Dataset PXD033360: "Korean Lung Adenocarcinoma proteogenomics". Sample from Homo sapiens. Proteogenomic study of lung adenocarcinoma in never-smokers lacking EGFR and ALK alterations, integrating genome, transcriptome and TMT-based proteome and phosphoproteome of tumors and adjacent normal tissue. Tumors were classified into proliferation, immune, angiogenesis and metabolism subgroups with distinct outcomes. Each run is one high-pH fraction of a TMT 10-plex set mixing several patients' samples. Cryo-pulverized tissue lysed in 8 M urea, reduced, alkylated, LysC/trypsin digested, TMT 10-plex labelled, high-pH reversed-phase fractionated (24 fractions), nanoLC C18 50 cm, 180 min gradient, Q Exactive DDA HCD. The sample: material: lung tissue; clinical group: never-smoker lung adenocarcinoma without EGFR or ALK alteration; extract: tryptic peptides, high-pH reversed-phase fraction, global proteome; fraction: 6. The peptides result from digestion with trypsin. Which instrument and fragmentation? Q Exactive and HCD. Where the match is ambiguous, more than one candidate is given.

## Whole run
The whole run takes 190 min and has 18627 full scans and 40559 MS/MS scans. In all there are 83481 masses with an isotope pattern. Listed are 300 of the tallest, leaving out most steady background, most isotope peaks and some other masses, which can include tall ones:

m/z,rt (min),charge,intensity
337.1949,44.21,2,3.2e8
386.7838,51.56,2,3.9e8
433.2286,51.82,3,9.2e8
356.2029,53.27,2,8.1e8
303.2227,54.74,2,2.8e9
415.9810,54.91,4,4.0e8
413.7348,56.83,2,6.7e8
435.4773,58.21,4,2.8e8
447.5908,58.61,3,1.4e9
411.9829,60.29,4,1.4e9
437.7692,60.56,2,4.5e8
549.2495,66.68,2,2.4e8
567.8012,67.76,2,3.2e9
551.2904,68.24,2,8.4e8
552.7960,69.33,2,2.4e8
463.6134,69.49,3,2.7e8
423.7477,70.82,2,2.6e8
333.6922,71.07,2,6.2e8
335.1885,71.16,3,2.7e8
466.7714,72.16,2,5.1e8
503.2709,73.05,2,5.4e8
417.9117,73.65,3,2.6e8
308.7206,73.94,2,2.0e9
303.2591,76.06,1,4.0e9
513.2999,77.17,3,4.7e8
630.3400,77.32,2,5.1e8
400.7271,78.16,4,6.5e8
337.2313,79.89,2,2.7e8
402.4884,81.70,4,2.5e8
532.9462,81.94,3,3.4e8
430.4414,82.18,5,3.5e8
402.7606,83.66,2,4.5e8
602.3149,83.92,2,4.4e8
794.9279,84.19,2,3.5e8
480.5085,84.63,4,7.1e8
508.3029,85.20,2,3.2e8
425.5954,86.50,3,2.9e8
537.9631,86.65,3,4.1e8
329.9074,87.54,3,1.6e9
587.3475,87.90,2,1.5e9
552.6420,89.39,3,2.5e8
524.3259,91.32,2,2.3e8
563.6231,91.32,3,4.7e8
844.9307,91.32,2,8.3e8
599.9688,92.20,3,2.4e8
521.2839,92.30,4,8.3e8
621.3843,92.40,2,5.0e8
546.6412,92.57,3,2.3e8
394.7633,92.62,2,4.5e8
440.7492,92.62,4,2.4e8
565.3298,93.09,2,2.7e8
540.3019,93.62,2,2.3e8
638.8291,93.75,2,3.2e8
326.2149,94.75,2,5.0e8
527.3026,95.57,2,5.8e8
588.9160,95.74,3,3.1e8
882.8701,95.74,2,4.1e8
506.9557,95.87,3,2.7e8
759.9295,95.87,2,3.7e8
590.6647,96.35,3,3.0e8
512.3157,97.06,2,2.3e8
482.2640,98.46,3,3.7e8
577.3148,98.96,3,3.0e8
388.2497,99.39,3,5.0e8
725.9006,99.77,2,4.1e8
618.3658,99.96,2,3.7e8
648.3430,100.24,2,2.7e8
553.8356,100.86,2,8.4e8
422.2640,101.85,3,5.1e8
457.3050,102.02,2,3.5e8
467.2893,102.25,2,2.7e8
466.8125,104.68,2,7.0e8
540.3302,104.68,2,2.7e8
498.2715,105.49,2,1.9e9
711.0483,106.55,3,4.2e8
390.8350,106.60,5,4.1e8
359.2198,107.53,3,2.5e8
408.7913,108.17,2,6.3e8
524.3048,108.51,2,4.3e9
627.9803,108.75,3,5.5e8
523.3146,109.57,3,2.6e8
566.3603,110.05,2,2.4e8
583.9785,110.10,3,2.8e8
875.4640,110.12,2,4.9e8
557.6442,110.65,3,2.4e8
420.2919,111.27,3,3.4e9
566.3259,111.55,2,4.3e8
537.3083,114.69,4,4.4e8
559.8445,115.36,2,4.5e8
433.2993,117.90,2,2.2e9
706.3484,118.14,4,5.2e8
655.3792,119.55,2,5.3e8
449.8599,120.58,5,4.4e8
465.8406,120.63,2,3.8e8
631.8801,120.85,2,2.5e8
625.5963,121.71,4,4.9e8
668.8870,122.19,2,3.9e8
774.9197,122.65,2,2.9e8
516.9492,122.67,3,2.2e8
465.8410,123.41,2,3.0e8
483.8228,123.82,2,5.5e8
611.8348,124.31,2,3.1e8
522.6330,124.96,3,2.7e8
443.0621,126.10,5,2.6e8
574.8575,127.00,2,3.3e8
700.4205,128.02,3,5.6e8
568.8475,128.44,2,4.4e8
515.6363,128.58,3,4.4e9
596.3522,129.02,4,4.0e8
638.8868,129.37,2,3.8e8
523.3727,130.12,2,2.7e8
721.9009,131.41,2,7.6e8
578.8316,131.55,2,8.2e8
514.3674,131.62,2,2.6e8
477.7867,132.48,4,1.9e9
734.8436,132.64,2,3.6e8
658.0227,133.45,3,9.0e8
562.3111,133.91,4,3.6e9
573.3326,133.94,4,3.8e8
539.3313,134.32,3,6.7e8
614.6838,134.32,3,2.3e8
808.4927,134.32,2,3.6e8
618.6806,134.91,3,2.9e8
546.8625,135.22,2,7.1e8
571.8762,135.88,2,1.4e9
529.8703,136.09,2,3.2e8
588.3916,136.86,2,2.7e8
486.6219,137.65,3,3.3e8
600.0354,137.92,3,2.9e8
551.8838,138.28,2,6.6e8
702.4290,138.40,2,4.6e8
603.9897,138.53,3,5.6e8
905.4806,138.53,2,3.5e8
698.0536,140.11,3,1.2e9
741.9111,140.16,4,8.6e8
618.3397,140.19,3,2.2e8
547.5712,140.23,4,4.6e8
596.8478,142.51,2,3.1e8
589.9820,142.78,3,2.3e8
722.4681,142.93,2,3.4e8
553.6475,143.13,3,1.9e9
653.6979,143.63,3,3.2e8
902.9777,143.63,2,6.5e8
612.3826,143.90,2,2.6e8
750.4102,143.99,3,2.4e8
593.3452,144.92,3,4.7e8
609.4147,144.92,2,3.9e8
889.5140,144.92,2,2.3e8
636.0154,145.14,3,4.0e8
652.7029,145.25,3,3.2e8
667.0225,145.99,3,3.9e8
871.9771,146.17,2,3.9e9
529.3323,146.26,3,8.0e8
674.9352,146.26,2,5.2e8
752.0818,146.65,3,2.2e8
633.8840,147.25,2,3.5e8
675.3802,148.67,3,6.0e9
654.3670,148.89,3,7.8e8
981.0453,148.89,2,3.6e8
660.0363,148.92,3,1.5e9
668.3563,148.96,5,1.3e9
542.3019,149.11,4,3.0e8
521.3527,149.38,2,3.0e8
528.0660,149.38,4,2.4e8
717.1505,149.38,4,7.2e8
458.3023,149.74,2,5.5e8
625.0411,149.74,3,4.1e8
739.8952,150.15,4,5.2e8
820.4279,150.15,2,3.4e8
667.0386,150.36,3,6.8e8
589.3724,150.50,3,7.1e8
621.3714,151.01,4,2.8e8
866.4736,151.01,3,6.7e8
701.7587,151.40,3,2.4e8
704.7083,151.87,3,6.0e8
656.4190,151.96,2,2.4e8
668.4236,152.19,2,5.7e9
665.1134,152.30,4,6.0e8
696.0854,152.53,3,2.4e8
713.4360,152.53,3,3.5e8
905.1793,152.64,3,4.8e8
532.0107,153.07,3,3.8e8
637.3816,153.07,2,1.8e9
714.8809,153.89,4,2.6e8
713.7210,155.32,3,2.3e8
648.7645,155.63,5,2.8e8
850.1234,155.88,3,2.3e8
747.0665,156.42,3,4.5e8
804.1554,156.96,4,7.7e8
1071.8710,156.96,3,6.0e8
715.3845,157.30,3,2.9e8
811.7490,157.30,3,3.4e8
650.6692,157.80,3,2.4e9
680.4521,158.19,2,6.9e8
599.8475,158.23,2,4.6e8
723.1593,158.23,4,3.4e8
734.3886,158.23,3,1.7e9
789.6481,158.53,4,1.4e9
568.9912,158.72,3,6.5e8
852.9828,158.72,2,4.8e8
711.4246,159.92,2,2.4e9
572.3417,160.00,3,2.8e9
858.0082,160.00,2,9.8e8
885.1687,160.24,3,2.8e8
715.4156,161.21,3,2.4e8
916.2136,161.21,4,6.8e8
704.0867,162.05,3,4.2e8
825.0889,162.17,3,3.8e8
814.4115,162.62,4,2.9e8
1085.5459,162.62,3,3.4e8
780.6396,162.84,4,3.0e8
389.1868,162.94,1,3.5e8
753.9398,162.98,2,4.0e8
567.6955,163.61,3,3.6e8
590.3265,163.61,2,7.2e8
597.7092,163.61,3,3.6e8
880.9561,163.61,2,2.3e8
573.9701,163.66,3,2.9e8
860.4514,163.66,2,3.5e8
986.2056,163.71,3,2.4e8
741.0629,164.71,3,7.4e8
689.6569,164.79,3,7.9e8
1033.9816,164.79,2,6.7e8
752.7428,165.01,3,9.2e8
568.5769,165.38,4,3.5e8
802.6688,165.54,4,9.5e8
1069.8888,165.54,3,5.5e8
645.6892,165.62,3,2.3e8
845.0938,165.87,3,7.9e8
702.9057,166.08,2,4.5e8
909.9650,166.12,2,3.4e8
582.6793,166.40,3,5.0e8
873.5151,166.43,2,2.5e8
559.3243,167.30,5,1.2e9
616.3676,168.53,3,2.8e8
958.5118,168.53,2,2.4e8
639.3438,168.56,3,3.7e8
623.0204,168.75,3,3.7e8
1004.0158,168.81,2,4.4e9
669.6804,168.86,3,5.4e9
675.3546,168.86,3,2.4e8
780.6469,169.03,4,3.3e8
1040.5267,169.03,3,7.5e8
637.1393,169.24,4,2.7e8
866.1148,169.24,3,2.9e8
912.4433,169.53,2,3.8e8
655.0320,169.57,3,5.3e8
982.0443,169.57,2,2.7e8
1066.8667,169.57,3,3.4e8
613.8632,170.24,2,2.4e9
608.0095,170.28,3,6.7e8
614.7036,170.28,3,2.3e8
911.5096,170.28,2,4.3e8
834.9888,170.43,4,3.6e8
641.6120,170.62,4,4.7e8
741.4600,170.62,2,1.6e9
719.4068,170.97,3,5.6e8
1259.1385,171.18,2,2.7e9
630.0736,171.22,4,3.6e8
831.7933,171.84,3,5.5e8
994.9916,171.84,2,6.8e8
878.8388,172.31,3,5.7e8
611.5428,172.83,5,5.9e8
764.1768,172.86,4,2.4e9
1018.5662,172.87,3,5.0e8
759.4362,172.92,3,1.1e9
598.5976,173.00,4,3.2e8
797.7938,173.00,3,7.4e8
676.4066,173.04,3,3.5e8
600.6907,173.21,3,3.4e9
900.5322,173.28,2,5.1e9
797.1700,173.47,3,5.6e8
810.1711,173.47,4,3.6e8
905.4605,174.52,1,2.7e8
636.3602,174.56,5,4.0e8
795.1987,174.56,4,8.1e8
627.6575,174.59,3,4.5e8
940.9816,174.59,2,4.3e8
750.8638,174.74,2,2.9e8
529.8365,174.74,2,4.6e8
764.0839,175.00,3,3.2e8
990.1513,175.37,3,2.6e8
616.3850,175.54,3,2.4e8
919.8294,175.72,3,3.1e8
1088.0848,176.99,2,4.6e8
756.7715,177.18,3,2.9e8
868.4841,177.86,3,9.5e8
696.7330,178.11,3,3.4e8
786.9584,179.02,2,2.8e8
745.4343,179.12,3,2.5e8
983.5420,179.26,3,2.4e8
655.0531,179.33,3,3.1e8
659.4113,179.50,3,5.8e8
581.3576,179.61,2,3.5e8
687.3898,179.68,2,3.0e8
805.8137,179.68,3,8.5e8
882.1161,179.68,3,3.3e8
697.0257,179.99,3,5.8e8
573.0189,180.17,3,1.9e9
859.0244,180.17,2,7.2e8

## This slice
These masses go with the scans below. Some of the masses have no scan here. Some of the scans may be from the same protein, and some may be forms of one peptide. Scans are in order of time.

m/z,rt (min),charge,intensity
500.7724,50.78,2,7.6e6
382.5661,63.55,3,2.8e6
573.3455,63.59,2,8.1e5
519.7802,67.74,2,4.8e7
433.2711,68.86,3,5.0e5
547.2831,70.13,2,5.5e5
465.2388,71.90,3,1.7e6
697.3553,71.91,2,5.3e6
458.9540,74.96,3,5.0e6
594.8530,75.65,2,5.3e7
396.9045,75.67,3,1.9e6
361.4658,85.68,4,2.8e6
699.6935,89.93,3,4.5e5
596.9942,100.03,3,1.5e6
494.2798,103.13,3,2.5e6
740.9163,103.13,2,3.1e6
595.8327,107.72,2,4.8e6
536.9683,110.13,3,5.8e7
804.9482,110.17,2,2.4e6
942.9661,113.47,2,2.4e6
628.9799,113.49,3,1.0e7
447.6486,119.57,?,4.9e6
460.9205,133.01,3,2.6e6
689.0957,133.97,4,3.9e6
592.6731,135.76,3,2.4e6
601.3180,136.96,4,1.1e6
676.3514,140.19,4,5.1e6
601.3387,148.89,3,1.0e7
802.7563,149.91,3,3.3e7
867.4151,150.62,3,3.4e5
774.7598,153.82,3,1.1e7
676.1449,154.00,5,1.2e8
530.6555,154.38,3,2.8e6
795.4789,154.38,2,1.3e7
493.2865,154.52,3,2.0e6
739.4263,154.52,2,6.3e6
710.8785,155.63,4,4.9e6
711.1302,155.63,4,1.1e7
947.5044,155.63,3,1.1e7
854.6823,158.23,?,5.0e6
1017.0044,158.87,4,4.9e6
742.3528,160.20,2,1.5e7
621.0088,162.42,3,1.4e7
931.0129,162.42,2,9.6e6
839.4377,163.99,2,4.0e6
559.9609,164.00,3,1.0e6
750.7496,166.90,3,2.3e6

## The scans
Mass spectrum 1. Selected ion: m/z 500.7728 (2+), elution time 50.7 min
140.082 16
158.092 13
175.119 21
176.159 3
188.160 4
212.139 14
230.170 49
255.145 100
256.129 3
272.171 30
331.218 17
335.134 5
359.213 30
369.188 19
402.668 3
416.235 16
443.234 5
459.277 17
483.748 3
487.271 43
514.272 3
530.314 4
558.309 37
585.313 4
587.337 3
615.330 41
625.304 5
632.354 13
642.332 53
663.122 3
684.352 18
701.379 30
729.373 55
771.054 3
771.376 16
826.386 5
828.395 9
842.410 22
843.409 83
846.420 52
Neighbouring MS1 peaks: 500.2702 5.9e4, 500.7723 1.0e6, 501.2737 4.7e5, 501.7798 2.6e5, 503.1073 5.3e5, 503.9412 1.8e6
What each peak is: y1-NH3 158.092; y1 175.119; intact tag 230.170; y2-NH3 255.145; y2 272.171; a1 331.218; b1 359.213; y3-NH3 369.188; b2 416.235; y4 443.234; a3 459.277; b3 487.271; y5 514.272; a4 530.314; b4 558.309; y6 585.313; a5 587.337; b5 615.330; y7-NH3 625.304; y7 642.332; a6 701.379; b6 729.373
Peptide call: (tmt)-EGAAGNPR
Confidence: very strong, 99%

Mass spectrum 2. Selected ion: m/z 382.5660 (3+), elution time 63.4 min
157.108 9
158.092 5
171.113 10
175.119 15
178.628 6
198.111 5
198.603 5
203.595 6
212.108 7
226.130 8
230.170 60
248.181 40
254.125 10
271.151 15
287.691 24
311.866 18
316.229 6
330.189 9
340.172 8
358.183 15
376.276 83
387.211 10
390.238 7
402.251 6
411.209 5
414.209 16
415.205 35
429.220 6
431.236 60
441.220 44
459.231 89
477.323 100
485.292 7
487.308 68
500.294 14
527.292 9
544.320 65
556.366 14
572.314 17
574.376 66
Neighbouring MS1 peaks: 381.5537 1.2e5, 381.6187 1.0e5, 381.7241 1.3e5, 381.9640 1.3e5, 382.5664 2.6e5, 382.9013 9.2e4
What each peak is: intact tag 230.170; b2-NH3 254.125; b2 271.151; y3 2+ 287.691; a3 330.189; b3-H2O 340.172; b3 358.183; y1 376.276; a4 431.236; b4-H2O 441.220; b4 459.231; y2 477.323; a5 544.320; y3-H2O 556.366; b5 572.314; y3 574.376
Peptide call: RNSTIPTK(tmt)
Confidence: very strong, 99%

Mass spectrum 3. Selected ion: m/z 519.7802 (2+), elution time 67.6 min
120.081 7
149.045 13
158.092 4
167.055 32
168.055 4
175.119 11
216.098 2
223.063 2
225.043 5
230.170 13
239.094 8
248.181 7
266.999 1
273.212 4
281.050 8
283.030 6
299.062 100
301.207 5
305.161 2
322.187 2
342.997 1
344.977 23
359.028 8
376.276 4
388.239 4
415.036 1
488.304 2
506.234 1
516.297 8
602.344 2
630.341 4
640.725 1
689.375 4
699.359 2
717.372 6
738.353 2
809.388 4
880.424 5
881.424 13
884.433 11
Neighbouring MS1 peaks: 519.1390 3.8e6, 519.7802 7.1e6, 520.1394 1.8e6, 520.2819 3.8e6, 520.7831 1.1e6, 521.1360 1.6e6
What each peak is: y1-NH3 158.092; y1 175.119; intact tag 230.170; a1 273.212; b1 301.207; b2 388.239; a4 488.304; y5-NH3 506.234; b4 516.297; y8 738.353
Peptide call: (tmt)-ASGAGAGYR
Confidence: moderate, 65%

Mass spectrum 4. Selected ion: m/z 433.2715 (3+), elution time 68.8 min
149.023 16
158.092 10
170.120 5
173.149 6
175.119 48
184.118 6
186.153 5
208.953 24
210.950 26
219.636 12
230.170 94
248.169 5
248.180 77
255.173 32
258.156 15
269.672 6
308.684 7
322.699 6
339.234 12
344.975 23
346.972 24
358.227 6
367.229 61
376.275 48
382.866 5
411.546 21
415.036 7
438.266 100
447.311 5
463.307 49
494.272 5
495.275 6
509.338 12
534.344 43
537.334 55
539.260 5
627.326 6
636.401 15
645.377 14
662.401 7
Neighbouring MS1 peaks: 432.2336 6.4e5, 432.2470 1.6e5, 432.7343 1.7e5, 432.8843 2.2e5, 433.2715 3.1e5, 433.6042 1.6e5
What each peak is: b1 2+ 184.118; b2 2+ 219.636; intact tag 230.170; y4-H2O 2+ 322.699; a1 339.234; b1 367.229; y1 376.275; b2 438.266; y2 463.307; a3 509.338; y3 534.344; b3 537.334; b4 636.401; y4-NH3 645.377; y4 662.401
Peptide call: (tmt)-HAVVQASK(tmt)
Confidence: very strong, 99%

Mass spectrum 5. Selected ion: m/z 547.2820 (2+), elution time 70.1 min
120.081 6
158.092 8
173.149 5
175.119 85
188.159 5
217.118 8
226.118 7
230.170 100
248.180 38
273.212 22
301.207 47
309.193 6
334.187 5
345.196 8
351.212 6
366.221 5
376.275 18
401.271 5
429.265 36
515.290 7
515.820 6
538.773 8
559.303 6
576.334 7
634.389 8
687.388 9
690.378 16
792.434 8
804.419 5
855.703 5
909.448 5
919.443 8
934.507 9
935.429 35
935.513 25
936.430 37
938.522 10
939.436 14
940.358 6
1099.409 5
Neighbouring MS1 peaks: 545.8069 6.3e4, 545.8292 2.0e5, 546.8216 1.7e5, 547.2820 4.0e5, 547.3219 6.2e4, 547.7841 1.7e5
What each peak is: imm(F) 120.081; y1-NH3 158.092; y1 175.119; intact tag 230.170; a1 273.212; b1 301.207; a2 401.271; b2 429.265; precursor-NH3 2+ 538.773; b3-NH3 559.303; b3 576.334; b4 690.378; b5 804.419; b6 919.443
Peptide call: (tmt)-AQFNNDR
Confidence: very strong, 98%

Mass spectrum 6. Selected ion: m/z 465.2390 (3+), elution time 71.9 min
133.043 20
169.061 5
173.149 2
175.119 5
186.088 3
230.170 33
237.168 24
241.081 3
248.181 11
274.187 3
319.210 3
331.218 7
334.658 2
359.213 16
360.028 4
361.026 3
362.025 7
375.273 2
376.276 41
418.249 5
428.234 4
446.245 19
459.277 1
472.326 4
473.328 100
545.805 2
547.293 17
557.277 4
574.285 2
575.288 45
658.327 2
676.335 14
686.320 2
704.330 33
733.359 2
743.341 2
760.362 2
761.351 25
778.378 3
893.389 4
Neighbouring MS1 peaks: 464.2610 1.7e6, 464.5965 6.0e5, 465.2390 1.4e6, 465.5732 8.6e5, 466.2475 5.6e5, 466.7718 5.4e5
What each peak is: imm(C(cam)) 133.043; intact tag 230.170; y2 2+ 237.168; a1 331.218; b1 359.213; y1 376.276; a2 418.249; b2-H2O 428.234; b2 446.245; y2 473.328; a3 547.293; b3-H2O 557.277; b3 575.288; a4 676.335; b4-H2O 686.320; b4 704.330; a5 733.359; b5-H2O 743.341; b5 761.351
Peptide call: (tmt)-ESEEGC(cam)PK(tmt)
Confidence: very strong, 99%

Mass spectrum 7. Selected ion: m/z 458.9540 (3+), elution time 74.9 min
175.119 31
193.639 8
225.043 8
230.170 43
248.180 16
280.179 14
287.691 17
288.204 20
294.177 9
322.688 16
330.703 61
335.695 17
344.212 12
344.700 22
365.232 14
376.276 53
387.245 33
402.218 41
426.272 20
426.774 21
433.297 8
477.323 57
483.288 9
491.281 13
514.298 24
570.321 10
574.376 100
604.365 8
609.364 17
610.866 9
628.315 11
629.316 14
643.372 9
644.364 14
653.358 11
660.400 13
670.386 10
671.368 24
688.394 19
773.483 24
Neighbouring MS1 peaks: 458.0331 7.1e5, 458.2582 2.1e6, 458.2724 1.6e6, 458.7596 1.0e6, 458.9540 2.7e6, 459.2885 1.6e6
Relative to scan 2, this peptide measures about 229.16 Da heavier. Shared peaks include that scan's y1, y2, y3 and y3 2+. Moved by the same mass: scan 2's b4 to 688.394.
What each peak is: b1 2+ 193.639; intact tag 230.170; y3 2+ 287.691; b3 2+ 294.177; b4-H2O 2+ 335.695; b4 2+ 344.700; y1 376.276; y2 477.323; b2-NH3 483.288; b3-NH3 570.321; y3 574.376; a4 660.400; b4-H2O 670.386; b4-NH3 671.368; b4 688.394
Peptide call: (tmt)-RNSTIPTK(tmt)
Confidence: very strong, 99%

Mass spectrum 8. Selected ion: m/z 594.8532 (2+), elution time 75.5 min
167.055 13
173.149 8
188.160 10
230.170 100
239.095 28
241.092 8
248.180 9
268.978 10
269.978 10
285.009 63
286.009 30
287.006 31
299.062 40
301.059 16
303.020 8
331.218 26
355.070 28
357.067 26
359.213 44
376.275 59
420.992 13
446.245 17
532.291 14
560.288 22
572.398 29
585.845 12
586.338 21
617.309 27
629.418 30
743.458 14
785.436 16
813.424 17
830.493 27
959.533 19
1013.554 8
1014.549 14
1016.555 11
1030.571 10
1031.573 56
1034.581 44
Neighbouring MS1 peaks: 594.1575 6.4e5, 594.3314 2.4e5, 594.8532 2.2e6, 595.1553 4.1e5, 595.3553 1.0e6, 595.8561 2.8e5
What each peak is: intact tag 230.170; a1 331.218; b1 359.213; y1 376.275; b2 446.245; a3 532.291; b3 560.288; y3 572.398; precursor-H2O 2+ 585.845; precursor-NH3 2+ 586.338; b4 617.309; y4 629.418; y5 743.458; a6 785.436; b6 813.424; y6 830.493
Peptide call: (tmt)-ESNGPVK(tmt)
Confidence: very strong, 99%

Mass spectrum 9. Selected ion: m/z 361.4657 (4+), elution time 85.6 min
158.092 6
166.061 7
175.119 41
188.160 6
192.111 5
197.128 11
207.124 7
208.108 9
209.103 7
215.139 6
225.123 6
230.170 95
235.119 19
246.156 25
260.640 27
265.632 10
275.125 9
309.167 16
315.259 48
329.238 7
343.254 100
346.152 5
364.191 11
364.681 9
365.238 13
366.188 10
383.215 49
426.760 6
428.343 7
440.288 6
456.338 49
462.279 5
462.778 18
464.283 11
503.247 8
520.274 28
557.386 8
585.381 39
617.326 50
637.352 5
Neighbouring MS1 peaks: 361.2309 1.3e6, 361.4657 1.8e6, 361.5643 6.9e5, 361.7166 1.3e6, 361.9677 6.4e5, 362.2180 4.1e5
What each peak is: y1-NH3 158.092; y1 175.119; y3 2+ 192.111; internal PH-CO 207.124; internal HA 209.103; intact tag 230.170; internal PH 235.119; y2 246.156; y4 2+ 260.640; internal HH 275.125; y5 2+ 309.167; a1 315.259; b1 343.254; y6-NH3 2+ 364.681; y3-NH3 366.188; y3 383.215; a2 428.343; b2 456.338; y4-NH3 503.247; y4 520.274; a3 557.386; b3 585.381; y5 617.326
Peptide call: (tmt)-ILEIQPHHAR
Confidence: very strong, 99%

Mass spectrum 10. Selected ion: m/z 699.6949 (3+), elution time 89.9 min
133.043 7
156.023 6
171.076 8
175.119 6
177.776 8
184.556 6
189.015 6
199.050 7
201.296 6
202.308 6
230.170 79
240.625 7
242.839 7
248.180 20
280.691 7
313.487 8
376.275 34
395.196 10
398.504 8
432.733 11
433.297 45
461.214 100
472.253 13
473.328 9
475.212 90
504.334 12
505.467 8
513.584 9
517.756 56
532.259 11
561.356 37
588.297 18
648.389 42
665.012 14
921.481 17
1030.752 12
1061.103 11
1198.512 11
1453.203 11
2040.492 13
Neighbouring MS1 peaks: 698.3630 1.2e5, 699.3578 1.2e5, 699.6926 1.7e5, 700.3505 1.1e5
What each peak is: imm(C(cam)) 133.043; intact tag 230.170; y1 376.275; b4 2+ 395.196; y2 433.297; b5 2+ 475.212; y3 504.334; y4 561.356; b7 2+ 588.297; y5 648.389; y8 921.481
Peptide call: (tmt)-RDQC(cam)C(cam)IISGESGAGK(tmt) selected as M+1
Confidence: very strong, 99%

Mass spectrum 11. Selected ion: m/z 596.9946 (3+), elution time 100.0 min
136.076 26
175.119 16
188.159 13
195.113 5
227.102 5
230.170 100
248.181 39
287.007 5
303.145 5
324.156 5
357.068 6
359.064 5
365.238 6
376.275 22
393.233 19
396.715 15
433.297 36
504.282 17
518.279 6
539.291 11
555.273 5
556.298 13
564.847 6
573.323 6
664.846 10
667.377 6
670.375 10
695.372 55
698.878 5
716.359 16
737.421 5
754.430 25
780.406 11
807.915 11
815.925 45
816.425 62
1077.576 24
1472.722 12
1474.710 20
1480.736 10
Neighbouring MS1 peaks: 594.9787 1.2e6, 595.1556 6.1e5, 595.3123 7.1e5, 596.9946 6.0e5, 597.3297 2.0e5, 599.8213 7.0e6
What each peak is: imm(Y) 136.076; intact tag 230.170; internal PPE 324.156; a1 365.238; y1 376.275; b1 393.233; b4-NH3 2+ 396.715; y2 433.297; b6 2+ 518.279; y8 2+ 539.291; b2 556.298; b3-NH3 695.372; y10 2+ 698.878; y5 754.430; y8 1077.576
Peptide call: (tmt)-YYRPPEGTYGK(tmt)
Confidence: very strong, 99%

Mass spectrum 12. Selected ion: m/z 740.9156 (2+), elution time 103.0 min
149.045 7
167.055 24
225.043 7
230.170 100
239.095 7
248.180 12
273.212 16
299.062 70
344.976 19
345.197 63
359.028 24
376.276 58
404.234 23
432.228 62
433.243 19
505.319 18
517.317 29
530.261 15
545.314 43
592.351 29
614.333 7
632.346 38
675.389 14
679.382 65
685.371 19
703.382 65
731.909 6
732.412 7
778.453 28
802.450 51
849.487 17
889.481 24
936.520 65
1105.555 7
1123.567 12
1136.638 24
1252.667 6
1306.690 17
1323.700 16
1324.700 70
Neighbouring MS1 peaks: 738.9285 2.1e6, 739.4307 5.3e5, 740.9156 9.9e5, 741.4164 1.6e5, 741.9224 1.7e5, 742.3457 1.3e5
What each peak is: intact tag 230.170; b1 345.197; y1 376.276; a2 404.234; b2 432.228; y2 505.319; a3 517.317; b3 545.314; y3 592.351; b4-H2O 614.333; b4 632.346; a5 675.389; y4 679.382; b5-H2O 685.371; b5 703.382; precursor-H2O 2+ 731.909; precursor-H2O 2+ iso1 732.412; y5 778.453; b6 802.450; y6 849.487; b7 889.481; y7 936.520; b9 1105.555; y9 1136.638
Peptide call: (tmt)-DSISAVSSEK(tmt)
Confidence: very strong, 99%

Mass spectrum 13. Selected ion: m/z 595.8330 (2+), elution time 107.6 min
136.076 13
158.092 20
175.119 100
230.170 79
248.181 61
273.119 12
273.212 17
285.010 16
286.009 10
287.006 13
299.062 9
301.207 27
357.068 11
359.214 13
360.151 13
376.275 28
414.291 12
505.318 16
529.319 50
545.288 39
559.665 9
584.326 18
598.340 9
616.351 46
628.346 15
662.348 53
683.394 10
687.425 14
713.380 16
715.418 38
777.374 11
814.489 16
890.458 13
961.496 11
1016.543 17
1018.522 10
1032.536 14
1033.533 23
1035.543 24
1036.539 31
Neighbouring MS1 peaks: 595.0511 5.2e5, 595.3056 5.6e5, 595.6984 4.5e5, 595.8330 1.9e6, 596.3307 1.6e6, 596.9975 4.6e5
What each peak is: y1-NH3 158.092; y1 175.119; intact tag 230.170; y2-NH3 273.119; a1 273.212; b1 301.207; y3-NH3 360.151; b2 414.291; b3 529.319; b4-H2O 598.340; b4 616.351; y6 662.348; a5 687.425; b5 715.418; y7 777.374; b6 814.489; y8 890.458; b8 1016.543
Peptide call: (tmt)-ALDSVVSDR
Confidence: very strong, 99%

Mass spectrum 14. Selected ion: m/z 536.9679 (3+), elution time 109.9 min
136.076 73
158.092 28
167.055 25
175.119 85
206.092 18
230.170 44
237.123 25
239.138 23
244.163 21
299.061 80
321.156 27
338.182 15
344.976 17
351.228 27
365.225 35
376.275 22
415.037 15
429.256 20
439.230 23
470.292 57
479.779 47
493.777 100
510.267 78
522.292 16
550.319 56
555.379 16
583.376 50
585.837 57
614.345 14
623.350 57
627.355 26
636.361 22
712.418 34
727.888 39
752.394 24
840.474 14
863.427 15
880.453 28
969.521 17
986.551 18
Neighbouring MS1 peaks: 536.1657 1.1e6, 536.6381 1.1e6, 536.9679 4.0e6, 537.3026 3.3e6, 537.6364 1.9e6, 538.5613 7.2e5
What each peak is: imm(Y) 136.076; y1-NH3 158.092; y1 175.119; intact tag 230.170; b2 2+ 244.163; y2-NH3 321.156; y2 338.182; b4 2+ 365.225; b5 2+ 429.256; y3 439.230; b2-NH3 470.292; b6 2+ 493.777; y4 510.267; b7 2+ 550.319; b3-NH3 583.376; b8 2+ 585.837; y5 623.350; b9-H2O 2+ 627.355; b9 2+ 636.361; b4-NH3 712.418; y6 752.394; b5-NH3 840.474; y7-NH3 863.427; y7 880.453; b6-NH3 969.521; b6 986.551
Peptide call: (tmt)-TRLEQEIATYR
Confidence: very strong, 99%

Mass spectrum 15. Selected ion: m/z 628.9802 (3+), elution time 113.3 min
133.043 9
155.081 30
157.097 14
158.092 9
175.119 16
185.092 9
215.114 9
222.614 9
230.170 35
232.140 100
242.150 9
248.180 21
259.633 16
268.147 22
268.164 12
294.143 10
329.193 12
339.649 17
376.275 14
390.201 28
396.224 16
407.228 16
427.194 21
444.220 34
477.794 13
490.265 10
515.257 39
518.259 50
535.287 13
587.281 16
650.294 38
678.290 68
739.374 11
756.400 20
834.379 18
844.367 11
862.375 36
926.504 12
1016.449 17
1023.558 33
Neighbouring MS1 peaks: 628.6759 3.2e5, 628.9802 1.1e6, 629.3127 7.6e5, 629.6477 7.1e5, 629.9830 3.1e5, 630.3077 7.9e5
What each peak is: imm(C(cam)) 133.043; internal PG 155.081; internal PS-CO 157.097; y1-NH3 158.092; y1 175.119; internal PS 185.092; y2-NH3 215.114; y4 2+ 222.614; intact tag 230.170; y2 232.140; internal LQ 242.150; internal PGL 268.164; b1 390.201; internal PGLQ 396.224; y4-NH3 427.194; y4 444.220; a2 490.265; y5 515.257; b2 518.259; a3 650.294; b3 678.290; y7-NH3 739.374; y7 756.400; a5 834.379; b5-H2O 844.367; b5 862.375; y9 926.504; b7 1016.449; y10 1023.558
Peptide call: (tmt)-C(cam)QC(cam)PSPGLQLAPDGR
Confidence: very strong, 99%

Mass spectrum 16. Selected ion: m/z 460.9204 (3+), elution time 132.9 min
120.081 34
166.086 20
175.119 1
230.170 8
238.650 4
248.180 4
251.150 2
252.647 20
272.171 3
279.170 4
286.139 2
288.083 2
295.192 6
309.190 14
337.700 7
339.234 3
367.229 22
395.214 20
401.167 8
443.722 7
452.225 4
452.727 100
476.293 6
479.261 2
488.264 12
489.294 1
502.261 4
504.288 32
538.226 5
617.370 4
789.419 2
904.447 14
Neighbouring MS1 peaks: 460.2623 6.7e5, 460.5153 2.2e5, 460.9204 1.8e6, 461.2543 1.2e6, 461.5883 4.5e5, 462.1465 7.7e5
What each peak is: imm(F) 120.081; y1 166.086; intact tag 230.170; internal HL 251.150; b2 2+ 252.647; y2 279.170; internal LGD 286.139; internal GDD 288.083; b3 2+ 309.190; b4 2+ 337.700; a1 339.234; b1 367.229; b5 2+ 395.214; internal LGDD 401.167; b6-H2O 2+ 443.722; b6 2+ 452.727; a2 476.293; b7 2+ 502.261; b2 504.288; b3 617.370; b5 789.419; b6 904.447
Peptide call: (tmt)-HHLGDDVVLF
Confidence: very strong, 99%

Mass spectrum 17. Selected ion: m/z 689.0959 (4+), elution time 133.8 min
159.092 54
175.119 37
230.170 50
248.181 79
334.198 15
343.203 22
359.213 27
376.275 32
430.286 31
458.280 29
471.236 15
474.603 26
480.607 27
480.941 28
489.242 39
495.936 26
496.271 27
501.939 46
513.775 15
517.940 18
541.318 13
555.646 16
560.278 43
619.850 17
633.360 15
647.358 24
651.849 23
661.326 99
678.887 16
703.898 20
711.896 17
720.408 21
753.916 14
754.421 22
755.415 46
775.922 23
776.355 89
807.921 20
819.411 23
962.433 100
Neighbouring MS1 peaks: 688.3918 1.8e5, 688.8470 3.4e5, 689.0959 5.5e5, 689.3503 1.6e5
What each peak is: imm(W) 159.092; y1 175.119; intact tag 230.170; b1 359.213; a2 430.286; b2 458.280; y4 489.242; b3-CH4SO 541.318; y5 560.278; b9 2+ 651.849; y6 661.326; b5-CH4SO 755.415; y7 776.355; b5 819.411; y8 962.433
Peptide call: (tmt)-EVM(ox)VDDRLVTM(ox)QIWDTAGQER
Confidence: strong, 90%

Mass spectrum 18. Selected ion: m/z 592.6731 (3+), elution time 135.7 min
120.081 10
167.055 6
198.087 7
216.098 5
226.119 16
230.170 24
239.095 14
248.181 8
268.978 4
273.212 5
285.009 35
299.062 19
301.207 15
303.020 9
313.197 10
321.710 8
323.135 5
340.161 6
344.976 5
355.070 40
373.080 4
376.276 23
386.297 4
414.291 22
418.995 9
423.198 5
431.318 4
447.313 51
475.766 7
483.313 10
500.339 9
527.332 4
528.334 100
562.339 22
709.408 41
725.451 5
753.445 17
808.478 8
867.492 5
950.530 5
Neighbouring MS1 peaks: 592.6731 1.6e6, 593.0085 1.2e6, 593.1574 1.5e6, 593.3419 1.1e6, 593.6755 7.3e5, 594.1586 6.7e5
What each peak is: imm(F) 120.081; internal NT-H2O 198.087; internal NT 216.098; internal PQ 226.119; intact tag 230.170; a1 273.212; b1 301.207; internal NPQ 340.161; y1 376.276; a2 386.297; b2 414.291; y2 447.313; a3 500.339; b3 528.334; y3 562.339; y4 709.408; a5 725.451; b5 753.445; y5 808.478; b6 867.492; b7-H2O 950.530
Peptide call: (tmt)-ALNPQNTVFDAK(tmt)
Confidence: very strong, 99%

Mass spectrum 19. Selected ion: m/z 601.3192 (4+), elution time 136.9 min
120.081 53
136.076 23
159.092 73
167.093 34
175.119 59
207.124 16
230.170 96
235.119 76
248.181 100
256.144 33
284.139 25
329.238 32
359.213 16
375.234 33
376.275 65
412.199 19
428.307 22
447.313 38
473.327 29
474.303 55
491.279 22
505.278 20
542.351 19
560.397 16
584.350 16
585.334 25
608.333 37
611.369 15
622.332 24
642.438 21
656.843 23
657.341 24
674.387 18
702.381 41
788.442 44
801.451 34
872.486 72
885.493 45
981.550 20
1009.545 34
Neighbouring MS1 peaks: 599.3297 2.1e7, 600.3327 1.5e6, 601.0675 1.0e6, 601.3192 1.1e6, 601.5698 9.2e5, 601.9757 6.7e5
What each peak is: imm(W) 159.092; y1 175.119; internal HP-CO 207.124; intact tag 230.170; internal HP 235.119; internal WP-CO 256.144; internal WP 284.139; b1 329.238; y3 375.234; internal PWQ 412.199; b2 428.307; y4 474.303; b8 2+ 505.278; b4 542.351; y5-H2O 584.350; y5-NH3 585.334; b10 2+ 622.332; b11-H2O 2+ 656.843; b11-H2O 2+ iso1 657.341; a5 674.387; b5 702.381; y6 788.442; b6 801.451; b7 872.486; y7 885.493; a8 981.550; b8 1009.545
Peptide call: (tmt)-VVGGC(cam)VAHPHSWPWQVSLR selected as M+1
Confidence: very strong, 99%

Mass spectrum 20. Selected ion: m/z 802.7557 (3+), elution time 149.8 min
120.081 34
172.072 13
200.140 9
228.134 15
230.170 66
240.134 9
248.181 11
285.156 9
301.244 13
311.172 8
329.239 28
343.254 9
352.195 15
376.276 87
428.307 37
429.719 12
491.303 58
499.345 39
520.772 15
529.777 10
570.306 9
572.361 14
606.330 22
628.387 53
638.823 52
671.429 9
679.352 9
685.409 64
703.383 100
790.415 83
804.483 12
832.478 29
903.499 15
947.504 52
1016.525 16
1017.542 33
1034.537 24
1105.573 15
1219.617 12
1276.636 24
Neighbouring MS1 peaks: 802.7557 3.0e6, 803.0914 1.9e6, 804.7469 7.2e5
What each peak is: imm(F) 120.081; internal NG 172.072; internal IN-CO 200.140; internal IN 228.134; intact tag 230.170; internal NGI 285.156; a1 301.244; b1 329.239; y4 2+ 352.195; y1 376.276; b2 428.307; y2 491.303; b3 499.345; y3 606.330; b4 628.387; b5 685.409; y4 703.383; y5 790.415; a6 804.483; b6 832.478; y6 903.499; b7 947.504; b8-H2O 1016.525; y7 1017.542; b8 1034.537; b9 1105.573; b10 1219.617; b11 1276.636
Peptide call: (tmt)-VVAEGFDSANGINISPDDK(tmt)
Confidence: very strong, 99%

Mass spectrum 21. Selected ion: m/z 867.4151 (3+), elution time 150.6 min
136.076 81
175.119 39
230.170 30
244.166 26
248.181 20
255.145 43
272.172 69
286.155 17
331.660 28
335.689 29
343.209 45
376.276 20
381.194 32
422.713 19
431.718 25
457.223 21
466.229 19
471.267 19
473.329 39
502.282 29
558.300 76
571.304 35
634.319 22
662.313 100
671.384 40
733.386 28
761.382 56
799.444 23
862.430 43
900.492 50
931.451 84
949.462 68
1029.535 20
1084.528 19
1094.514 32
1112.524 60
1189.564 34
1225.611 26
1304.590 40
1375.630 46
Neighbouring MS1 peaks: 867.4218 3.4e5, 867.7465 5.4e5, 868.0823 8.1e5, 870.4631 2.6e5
What each peak is: imm(Y) 136.076; y1 175.119; intact tag 230.170; y2-NH3 255.145; y2 272.172; y3 343.209; y4 471.267; b3 502.282; y5 558.300; a4 634.319; b4 662.313; y6 671.384; a5 733.386; b5 761.382; y7 799.444; b6 862.430; y8 900.492; b7-H2O 931.451; b7 949.462; y9 1029.535; a8 1084.528; b8-H2O 1094.514; b8 1112.524; y10 1189.564; b9 1225.611; y11 1304.590; y12 1375.630
Peptide call: (tmt)-GTNC(cam)VTSYLADC(cam)ETQLSQAPR
Confidence: very strong, 99%

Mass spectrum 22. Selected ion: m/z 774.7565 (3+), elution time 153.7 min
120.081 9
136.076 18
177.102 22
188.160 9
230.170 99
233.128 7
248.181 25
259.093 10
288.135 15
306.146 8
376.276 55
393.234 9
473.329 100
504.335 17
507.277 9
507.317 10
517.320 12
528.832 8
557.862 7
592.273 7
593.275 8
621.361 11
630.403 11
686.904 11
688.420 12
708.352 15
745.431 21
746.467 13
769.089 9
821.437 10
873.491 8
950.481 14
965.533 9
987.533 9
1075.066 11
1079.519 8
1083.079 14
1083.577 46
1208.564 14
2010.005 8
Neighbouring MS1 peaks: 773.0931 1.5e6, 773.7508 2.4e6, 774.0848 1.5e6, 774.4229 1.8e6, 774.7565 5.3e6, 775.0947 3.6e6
What each peak is: imm(Y) 136.076; intact tag 230.170; y1 376.276; b1 393.234; y2 504.335; b2 507.277; y7 2+ 557.862; y9 2+ 686.904; b4 708.352; y4 746.467; precursor-NH3 3+ 769.089; b5 821.437; b6 950.481; y14 2+ 965.533; b7 1079.519; b8 1208.564
Peptide call: (tmt)-YNSNLEEEIVRLEQK(tmt)
Confidence: strong, 90%

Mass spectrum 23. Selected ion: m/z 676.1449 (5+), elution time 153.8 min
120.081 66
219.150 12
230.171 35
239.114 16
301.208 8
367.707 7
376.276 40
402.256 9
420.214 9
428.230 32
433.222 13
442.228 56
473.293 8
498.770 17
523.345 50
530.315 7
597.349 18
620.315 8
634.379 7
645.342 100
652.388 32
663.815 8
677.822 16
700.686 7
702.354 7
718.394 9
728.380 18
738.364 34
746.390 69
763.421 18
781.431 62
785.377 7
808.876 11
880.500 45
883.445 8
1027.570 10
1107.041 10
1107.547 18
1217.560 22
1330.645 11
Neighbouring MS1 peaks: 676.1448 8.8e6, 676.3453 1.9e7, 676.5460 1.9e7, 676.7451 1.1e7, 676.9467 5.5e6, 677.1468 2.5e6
What each peak is: imm(F) 120.081; intact tag 230.171; internal TH 239.114; b1 301.208; y1 376.276; b2 402.256; b7-H2O 2+ 433.222; b7 2+ 442.228; b3 473.293; b8 2+ 498.770; y2 523.345; b4 530.315; b11 2+ 620.315; y3-H2O 634.379; b5 645.342; y3 652.388; b12 2+ 677.822; a6 718.394; b6-H2O 728.380; b19 3+ 738.364; b6 746.390; y4-H2O 763.421; y4 781.431; b14 2+ 808.876; y5 880.500; b7 883.445; y6 1027.570; b19 2+ 1107.041; b19 2+ iso1 1107.547
Peptide call: (tmt)-ATAGDTHLGGEDFDNRLVNHFVEEFK(tmt)
Confidence: very strong, 99%

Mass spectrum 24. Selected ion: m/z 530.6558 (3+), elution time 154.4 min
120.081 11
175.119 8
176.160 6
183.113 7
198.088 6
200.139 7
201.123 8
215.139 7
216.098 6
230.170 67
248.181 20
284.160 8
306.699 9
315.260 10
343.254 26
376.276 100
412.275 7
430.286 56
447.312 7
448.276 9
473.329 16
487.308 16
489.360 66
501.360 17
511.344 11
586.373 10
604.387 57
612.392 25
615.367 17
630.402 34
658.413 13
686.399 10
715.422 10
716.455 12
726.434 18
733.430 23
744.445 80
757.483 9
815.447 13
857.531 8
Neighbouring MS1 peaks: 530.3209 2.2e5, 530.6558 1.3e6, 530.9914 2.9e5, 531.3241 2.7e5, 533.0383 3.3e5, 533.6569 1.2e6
What each peak is: internal VT-H2O 183.113; internal TN-H2O 198.088; internal VT 201.123; internal TN 216.098; intact tag 230.170; a1 315.260; b1 343.254; y1 376.276; b2-H2O 412.275; b2 430.286; y2 489.360; a3 501.360; b3-H2O 511.344; y3-H2O 586.373; y3 604.387; b4-H2O 612.392; b4 630.402; y4-H2O 715.422; a5 716.455; b5-H2O 726.434; y4 733.430; b5 744.445; b6 857.531
Peptide call: (tmt)-LSVTNLEDLK(tmt)
Confidence: very strong, 99%

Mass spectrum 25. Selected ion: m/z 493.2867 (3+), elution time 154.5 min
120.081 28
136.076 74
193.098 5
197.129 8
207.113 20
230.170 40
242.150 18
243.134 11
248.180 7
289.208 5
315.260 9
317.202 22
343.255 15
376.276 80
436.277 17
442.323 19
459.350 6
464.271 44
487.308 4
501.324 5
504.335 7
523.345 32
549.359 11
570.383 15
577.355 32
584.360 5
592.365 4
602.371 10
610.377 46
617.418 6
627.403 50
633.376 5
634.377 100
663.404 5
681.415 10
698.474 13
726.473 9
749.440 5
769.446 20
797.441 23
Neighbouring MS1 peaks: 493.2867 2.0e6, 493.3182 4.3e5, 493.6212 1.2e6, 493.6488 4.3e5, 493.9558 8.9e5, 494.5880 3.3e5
What each peak is: imm(F) 120.081; imm(Y) 136.076; intact tag 230.170; a1 289.208; b1 317.202; y1 376.276; a2 436.277; b2 464.271; y2 523.345; a3 549.359; b3 577.355; y3-H2O 592.365; y3 610.377; b4 634.377; y4-H2O 663.404; y4 681.415; a5 769.446; b5 797.441
Peptide call: (tmt)-SFLGYASFK(tmt)
Confidence: very strong, 99%

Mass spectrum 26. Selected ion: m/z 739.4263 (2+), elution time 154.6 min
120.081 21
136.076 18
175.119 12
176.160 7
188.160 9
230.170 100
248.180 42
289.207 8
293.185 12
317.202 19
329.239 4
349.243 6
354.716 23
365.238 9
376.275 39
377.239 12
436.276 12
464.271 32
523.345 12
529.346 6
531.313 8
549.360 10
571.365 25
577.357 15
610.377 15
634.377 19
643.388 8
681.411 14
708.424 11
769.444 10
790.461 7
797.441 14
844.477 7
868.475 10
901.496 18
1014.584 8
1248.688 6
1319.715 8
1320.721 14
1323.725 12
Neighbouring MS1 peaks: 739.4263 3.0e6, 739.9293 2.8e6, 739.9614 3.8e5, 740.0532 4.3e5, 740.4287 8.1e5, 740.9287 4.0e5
The same neutral mass as scan 25, at another charge and at about the same time. Shared peaks include that scan's b2, b3, b4, b5, y1, y2, y3 and y4.
What each peak is: imm(F) 120.081; imm(Y) 136.076; intact tag 230.170; a1 289.207; b1 317.202; y1 376.275; a2 436.276; b2 464.271; y2 523.345; a3 549.360; b3 577.357; y3 610.377; b4 634.377; y4 681.411; a5 769.444; b5 797.441; y5 844.477; b6 868.475; y6 901.496; y7 1014.584
Peptide call: (tmt)-SFLGYASFK(tmt)
Confidence: very strong, 99%

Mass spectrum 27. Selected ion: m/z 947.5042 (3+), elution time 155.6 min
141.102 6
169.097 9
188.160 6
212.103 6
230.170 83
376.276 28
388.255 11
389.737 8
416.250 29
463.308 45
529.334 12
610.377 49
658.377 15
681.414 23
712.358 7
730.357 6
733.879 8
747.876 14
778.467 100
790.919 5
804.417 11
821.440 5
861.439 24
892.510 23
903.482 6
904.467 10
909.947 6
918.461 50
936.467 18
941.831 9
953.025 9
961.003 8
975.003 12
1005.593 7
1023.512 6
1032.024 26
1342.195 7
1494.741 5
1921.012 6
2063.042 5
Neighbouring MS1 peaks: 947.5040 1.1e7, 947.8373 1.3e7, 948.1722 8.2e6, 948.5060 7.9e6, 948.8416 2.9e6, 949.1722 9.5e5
What each peak is: internal PA-CO 141.102; internal PA 169.097; internal NP 212.103; intact tag 230.170; y1 376.276; a1 388.255; y5 2+ 389.737; b1 416.250; y2 463.308; b2 529.334; y3 610.377; b3 658.377; y4 681.414; b9 2+ 712.358; b10 2+ 747.876; y5 778.467; b11 2+ 804.417; b4 821.440; b12 2+ 861.439; y6 892.510; b13-NH3 2+ 909.947; b13 2+ 918.461; b5 936.467; precursor-NH3 3+ 941.831; y15 2+ 953.025; b14 2+ 975.003; y7 1005.593; b15-NH3 2+ 1023.512; b15 2+ 1032.024; b10 1494.741; b15 2063.042
Peptide call: (tmt)-WIEYDRTETAINNLNPAFSK(tmt)
Confidence: very strong, 99%

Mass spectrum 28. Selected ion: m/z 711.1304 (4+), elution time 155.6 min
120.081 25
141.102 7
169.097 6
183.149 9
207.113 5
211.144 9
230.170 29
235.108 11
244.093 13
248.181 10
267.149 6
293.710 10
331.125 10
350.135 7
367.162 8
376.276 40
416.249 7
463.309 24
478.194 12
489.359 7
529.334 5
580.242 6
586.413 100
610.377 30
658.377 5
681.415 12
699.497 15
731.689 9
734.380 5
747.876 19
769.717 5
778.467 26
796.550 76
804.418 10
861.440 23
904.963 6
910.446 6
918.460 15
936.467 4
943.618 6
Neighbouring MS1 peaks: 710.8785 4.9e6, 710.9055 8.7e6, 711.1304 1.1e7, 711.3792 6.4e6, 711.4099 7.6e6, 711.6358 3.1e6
What each peak is: imm(F) 120.081; intact tag 230.170; y1 376.276; b1 416.249; y2 463.309; b2 529.334; y3 610.377; b3 658.377; y4 681.415; b10 2+ 747.876; y5 778.467; b11 2+ 804.418; b12 2+ 861.440; b13 2+ 918.460; b5 936.467
Peptide call: (tmt)-WIEYDRTETAINNLNPAFSK(tmt) selected as M+1
Confidence: very strong, 98%

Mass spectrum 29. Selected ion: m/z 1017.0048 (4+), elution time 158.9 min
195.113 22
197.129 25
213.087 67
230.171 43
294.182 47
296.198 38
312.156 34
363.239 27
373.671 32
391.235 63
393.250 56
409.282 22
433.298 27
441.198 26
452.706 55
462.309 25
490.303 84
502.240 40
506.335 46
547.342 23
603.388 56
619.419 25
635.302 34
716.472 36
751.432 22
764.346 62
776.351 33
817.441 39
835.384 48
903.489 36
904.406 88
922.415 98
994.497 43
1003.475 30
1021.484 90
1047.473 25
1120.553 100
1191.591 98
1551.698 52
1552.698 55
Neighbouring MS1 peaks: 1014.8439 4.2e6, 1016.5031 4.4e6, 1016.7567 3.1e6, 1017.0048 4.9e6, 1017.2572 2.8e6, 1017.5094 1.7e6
What each peak is: intact tag 230.171; internal PPV 294.182; internal PVV 296.198; internal PDV 312.156; internal PPPV 391.235; internal PPVV 393.250; internal PVVL 409.282; y2 433.298; internal PDVE 441.198; internal PPPVV 490.303; internal PPVVL 506.335; y3 547.342; internal PPPVVL 603.388; internal PPVVLL 619.419; b4 635.302; y5 751.432; b5 764.346; b6 835.384; b7-H2O 904.406; b7 922.415; y7-CH4SO 994.497; b8-H2O 1003.475; b8 1021.484; b9 1120.553; b10 1191.591; y12-CH4SO 1551.698; y12-CH4SO iso1 1552.698
Peptide call: (tmt)-C(cam)SGTEASVVAPPPVVLLPDVETPSEEDC(cam)M(ox)FGNGK(tmt) selected as M+2
Confidence: moderate, 65%

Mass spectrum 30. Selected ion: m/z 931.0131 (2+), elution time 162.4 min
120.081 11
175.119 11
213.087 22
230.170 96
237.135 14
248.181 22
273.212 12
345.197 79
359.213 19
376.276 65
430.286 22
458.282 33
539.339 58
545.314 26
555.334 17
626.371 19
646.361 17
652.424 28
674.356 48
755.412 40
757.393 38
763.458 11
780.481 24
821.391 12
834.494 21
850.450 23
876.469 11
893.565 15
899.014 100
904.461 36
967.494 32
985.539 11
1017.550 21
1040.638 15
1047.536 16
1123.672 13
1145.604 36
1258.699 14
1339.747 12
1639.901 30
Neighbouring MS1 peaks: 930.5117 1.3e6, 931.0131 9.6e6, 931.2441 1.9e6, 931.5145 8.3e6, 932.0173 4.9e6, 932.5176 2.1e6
What each peak is: imm(F) 120.081; intact tag 230.170; b1 345.197; y1 376.276; a2 430.286; b2 458.282; y2 539.339; b3 545.314; a4 646.361; y3 652.424; b4 674.356; b5-CH4SO 757.393; y4-NH3 763.458; y4 780.481; b5 821.391; y5 893.565; precursor-CH4SO 2+ 899.014; b6-CH4SO 904.461; b7-CH4SO 1017.550; y6 1040.638; y7-CH4SO 1123.672; b8-CH4SO 1145.604; y9-CH4SO 1339.747
Peptide call: (tmt)-DISEM(ox)FLQIYK(tmt)
Confidence: very strong, 99%

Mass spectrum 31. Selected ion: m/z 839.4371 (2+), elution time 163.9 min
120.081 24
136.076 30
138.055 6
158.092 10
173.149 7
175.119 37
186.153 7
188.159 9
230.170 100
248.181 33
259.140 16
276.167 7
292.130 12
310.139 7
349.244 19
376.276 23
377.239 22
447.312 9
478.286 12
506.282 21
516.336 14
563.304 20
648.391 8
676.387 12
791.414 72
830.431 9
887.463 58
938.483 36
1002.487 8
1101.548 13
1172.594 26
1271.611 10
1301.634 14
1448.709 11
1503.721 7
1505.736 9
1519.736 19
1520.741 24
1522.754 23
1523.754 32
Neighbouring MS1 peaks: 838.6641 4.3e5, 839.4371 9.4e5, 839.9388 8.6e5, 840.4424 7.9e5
What each peak is: imm(F) 120.081; imm(Y) 136.076; y1-NH3 158.092; y1 175.119; intact tag 230.170; y2-NH3 259.140; y2 276.167; a1 349.244; b1 377.239; a2 478.286; b2 506.282; b3 563.304; a4 648.391; b4 676.387; b5 791.414; precursor-H2O 2+ 830.431; y7 887.463; b6 938.483; y8 1002.487; b7 1101.548; y10 1172.594; b9-H2O 1271.611; y11 1301.634
Peptide call: (tmt)-FEGIDFYTSITR
Confidence: very strong, 99%

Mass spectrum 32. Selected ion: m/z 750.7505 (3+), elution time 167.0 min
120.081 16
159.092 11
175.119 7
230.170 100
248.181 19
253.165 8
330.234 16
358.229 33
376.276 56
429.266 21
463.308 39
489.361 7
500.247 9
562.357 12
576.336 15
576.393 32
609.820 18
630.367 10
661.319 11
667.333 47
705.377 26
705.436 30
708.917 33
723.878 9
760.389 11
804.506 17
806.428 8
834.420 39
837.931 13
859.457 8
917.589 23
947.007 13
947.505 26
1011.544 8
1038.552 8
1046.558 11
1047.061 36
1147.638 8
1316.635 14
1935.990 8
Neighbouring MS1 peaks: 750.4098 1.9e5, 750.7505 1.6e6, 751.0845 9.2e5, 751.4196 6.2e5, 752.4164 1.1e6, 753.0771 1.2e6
What each peak is: imm(F) 120.081; intact tag 230.170; a1 330.234; b1 358.229; y1 376.276; b2 429.266; y2 463.308; internal LRDD 500.247; b3 576.336; y3 576.393; b8 2+ 609.820; b9 2+ 667.333; b4 705.377; y4 705.436; y10 2+ 708.917; b10 2+ 723.878; y5 804.506; a5 806.428; b5 834.420; b12 2+ 837.931; y6 917.589; y14 2+ 947.007; b6 947.505; y8 1147.638; b9-NH3 1316.635
Peptide call: (tmt)-QAFEELRDDLVELSK(tmt)
Confidence: very strong, 99%

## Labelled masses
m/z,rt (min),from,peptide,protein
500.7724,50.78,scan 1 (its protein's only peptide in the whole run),(tmt)-EGAAGNPR,NECAP2 (rests on one peptide)
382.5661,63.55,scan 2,RNSTIPTK(tmt),HSPA1A (or a close relative)
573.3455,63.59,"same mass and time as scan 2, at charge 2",RNSTIPTK(tmt),HSPA1A (or a close relative)
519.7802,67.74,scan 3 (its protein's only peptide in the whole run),(tmt)-ASGAGAGYR (uncertain),"IGFN1, if the peptide is right (rests on one peptide)"
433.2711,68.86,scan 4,(tmt)-HAVVQASK(tmt),CPNE2
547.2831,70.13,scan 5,(tmt)-AQFNNDR,MYO7B
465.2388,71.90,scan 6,(tmt)-ESEEGC(cam)PK(tmt),HTATSF1
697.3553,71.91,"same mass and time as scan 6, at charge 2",(tmt)-ESEEGC(cam)PK(tmt),HTATSF1
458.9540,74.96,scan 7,(tmt)-RNSTIPTK(tmt),HSPA1A (or a close relative)
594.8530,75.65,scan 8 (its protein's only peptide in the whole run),(tmt)-ESNGPVK(tmt),SOD1 (rests on one peptide)
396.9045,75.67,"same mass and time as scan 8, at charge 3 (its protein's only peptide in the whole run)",(tmt)-ESNGPVK(tmt),SOD1 (rests on one peptide)
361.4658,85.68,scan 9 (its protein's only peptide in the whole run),(tmt)-ILEIQPHHAR,PIGO (rests on one peptide)
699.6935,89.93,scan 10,(tmt)-RDQC(cam)C(cam)IISGESGAGK(tmt) selected as M+1,MYO7B (or a close relative)
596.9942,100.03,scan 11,(tmt)-YYRPPEGTYGK(tmt),INPP4B
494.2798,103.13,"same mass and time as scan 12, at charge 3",(tmt)-DSISAVSSEK(tmt),MAP1B
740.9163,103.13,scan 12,(tmt)-DSISAVSSEK(tmt),MAP1B
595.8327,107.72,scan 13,(tmt)-ALDSVVSDR,DAGLB
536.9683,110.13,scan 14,(tmt)-TRLEQEIATYR,"KRT17 (or a close relative), a contaminant"
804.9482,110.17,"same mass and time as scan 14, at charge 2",(tmt)-TRLEQEIATYR,"KRT17 (or a close relative), a contaminant"
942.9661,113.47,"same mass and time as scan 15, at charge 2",(tmt)-C(cam)QC(cam)PSPGLQLAPDGR,NPNT
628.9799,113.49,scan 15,(tmt)-C(cam)QC(cam)PSPGLQLAPDGR,NPNT
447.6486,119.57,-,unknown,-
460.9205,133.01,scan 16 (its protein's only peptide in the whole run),(tmt)-HHLGDDVVLF,GLB1 (rests on one peptide)
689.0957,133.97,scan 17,(tmt)-EVM(ox)VDDRLVTM(ox)QIWDTAGQER,RAB7A
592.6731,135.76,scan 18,(tmt)-ALNPQNTVFDAK(tmt),HSPA1A
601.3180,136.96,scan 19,(tmt)-VVGGC(cam)VAHPHSWPWQVSLR selected as M+1,PLG
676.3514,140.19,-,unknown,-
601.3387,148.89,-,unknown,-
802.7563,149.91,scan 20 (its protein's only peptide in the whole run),(tmt)-VVAEGFDSANGINISPDDK(tmt),PON2 (rests on one peptide)
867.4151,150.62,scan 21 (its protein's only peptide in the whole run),(tmt)-GTNC(cam)VTSYLADC(cam)ETQLSQAPR,FAAH (rests on one peptide)
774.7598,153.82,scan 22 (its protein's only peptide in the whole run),(tmt)-YNSNLEEEIVRLEQK(tmt),RASSF8 (rests on one peptide)
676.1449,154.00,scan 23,(tmt)-ATAGDTHLGGEDFDNRLVNHFVEEFK(tmt),HSPA1A
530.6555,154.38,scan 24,(tmt)-LSVTNLEDLK(tmt),DAGLB
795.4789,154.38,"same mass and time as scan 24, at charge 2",(tmt)-LSVTNLEDLK(tmt),DAGLB
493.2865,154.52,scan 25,(tmt)-SFLGYASFK(tmt),INPP4B
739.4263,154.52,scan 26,(tmt)-SFLGYASFK(tmt),INPP4B
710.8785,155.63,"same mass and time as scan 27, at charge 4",(tmt)-WIEYDRTETAINNLNPAFSK(tmt),CPNE2
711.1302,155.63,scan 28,(tmt)-WIEYDRTETAINNLNPAFSK(tmt) selected as M+1,CPNE2
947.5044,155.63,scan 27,(tmt)-WIEYDRTETAINNLNPAFSK(tmt),CPNE2
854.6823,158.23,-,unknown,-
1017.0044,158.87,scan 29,(tmt)-C(cam)SGTEASVVAPPPVVLLPDVETPSEEDC(cam)M(ox)FGNGK(tmt) selected as M+2 (uncertain),"PLG, if the peptide is right"
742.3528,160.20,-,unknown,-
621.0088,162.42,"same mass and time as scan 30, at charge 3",(tmt)-DISEM(ox)FLQIYK(tmt),MUC1
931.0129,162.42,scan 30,(tmt)-DISEM(ox)FLQIYK(tmt),MUC1
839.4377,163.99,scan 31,(tmt)-FEGIDFYTSITR,HSPA1A
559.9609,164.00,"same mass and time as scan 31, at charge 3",(tmt)-FEGIDFYTSITR,HSPA1A
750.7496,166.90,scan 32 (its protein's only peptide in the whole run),(tmt)-QAFEELRDDLVELSK(tmt),PUM3 (rests on one peptide)

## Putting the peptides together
- Scans 2, 7, 18, 23 and 31: 4 peptides of Heat shock 70 kDa protein 1A (HSPA1A, P0DMV8). These scans cover residues 60-71, 221-246, 288-299 and 416-423 of its 641 residues. 1 of the peptides could also come from a close relative.
- Scans 4, 27 and 28: 2 peptides of Copine-2 (CPNE2, Q96FN4). These scans cover residues 58-77 and 455-462 of its 548 residues.
- Scans 5 and 10: 2 peptides of Unconventional myosin-VIIb (MYO7B, Q6PIF6). These scans cover residues 150-164 and 1941-1947 of its 2116 residues. 1 of the peptides could also come from a close relative.
- Scans 11, 25 and 26: 2 peptides of Inositol polyphosphate 4-phosphatase type II (INPP4B, O15327). These scans cover residues 143-151 and 911-921 of its 924 residues.
- Scans 13 and 24: 2 peptides of Diacylglycerol lipase-beta (DAGLB, Q8NCG7). These scans cover residues 500-509 and 647-655 of its 672 residues.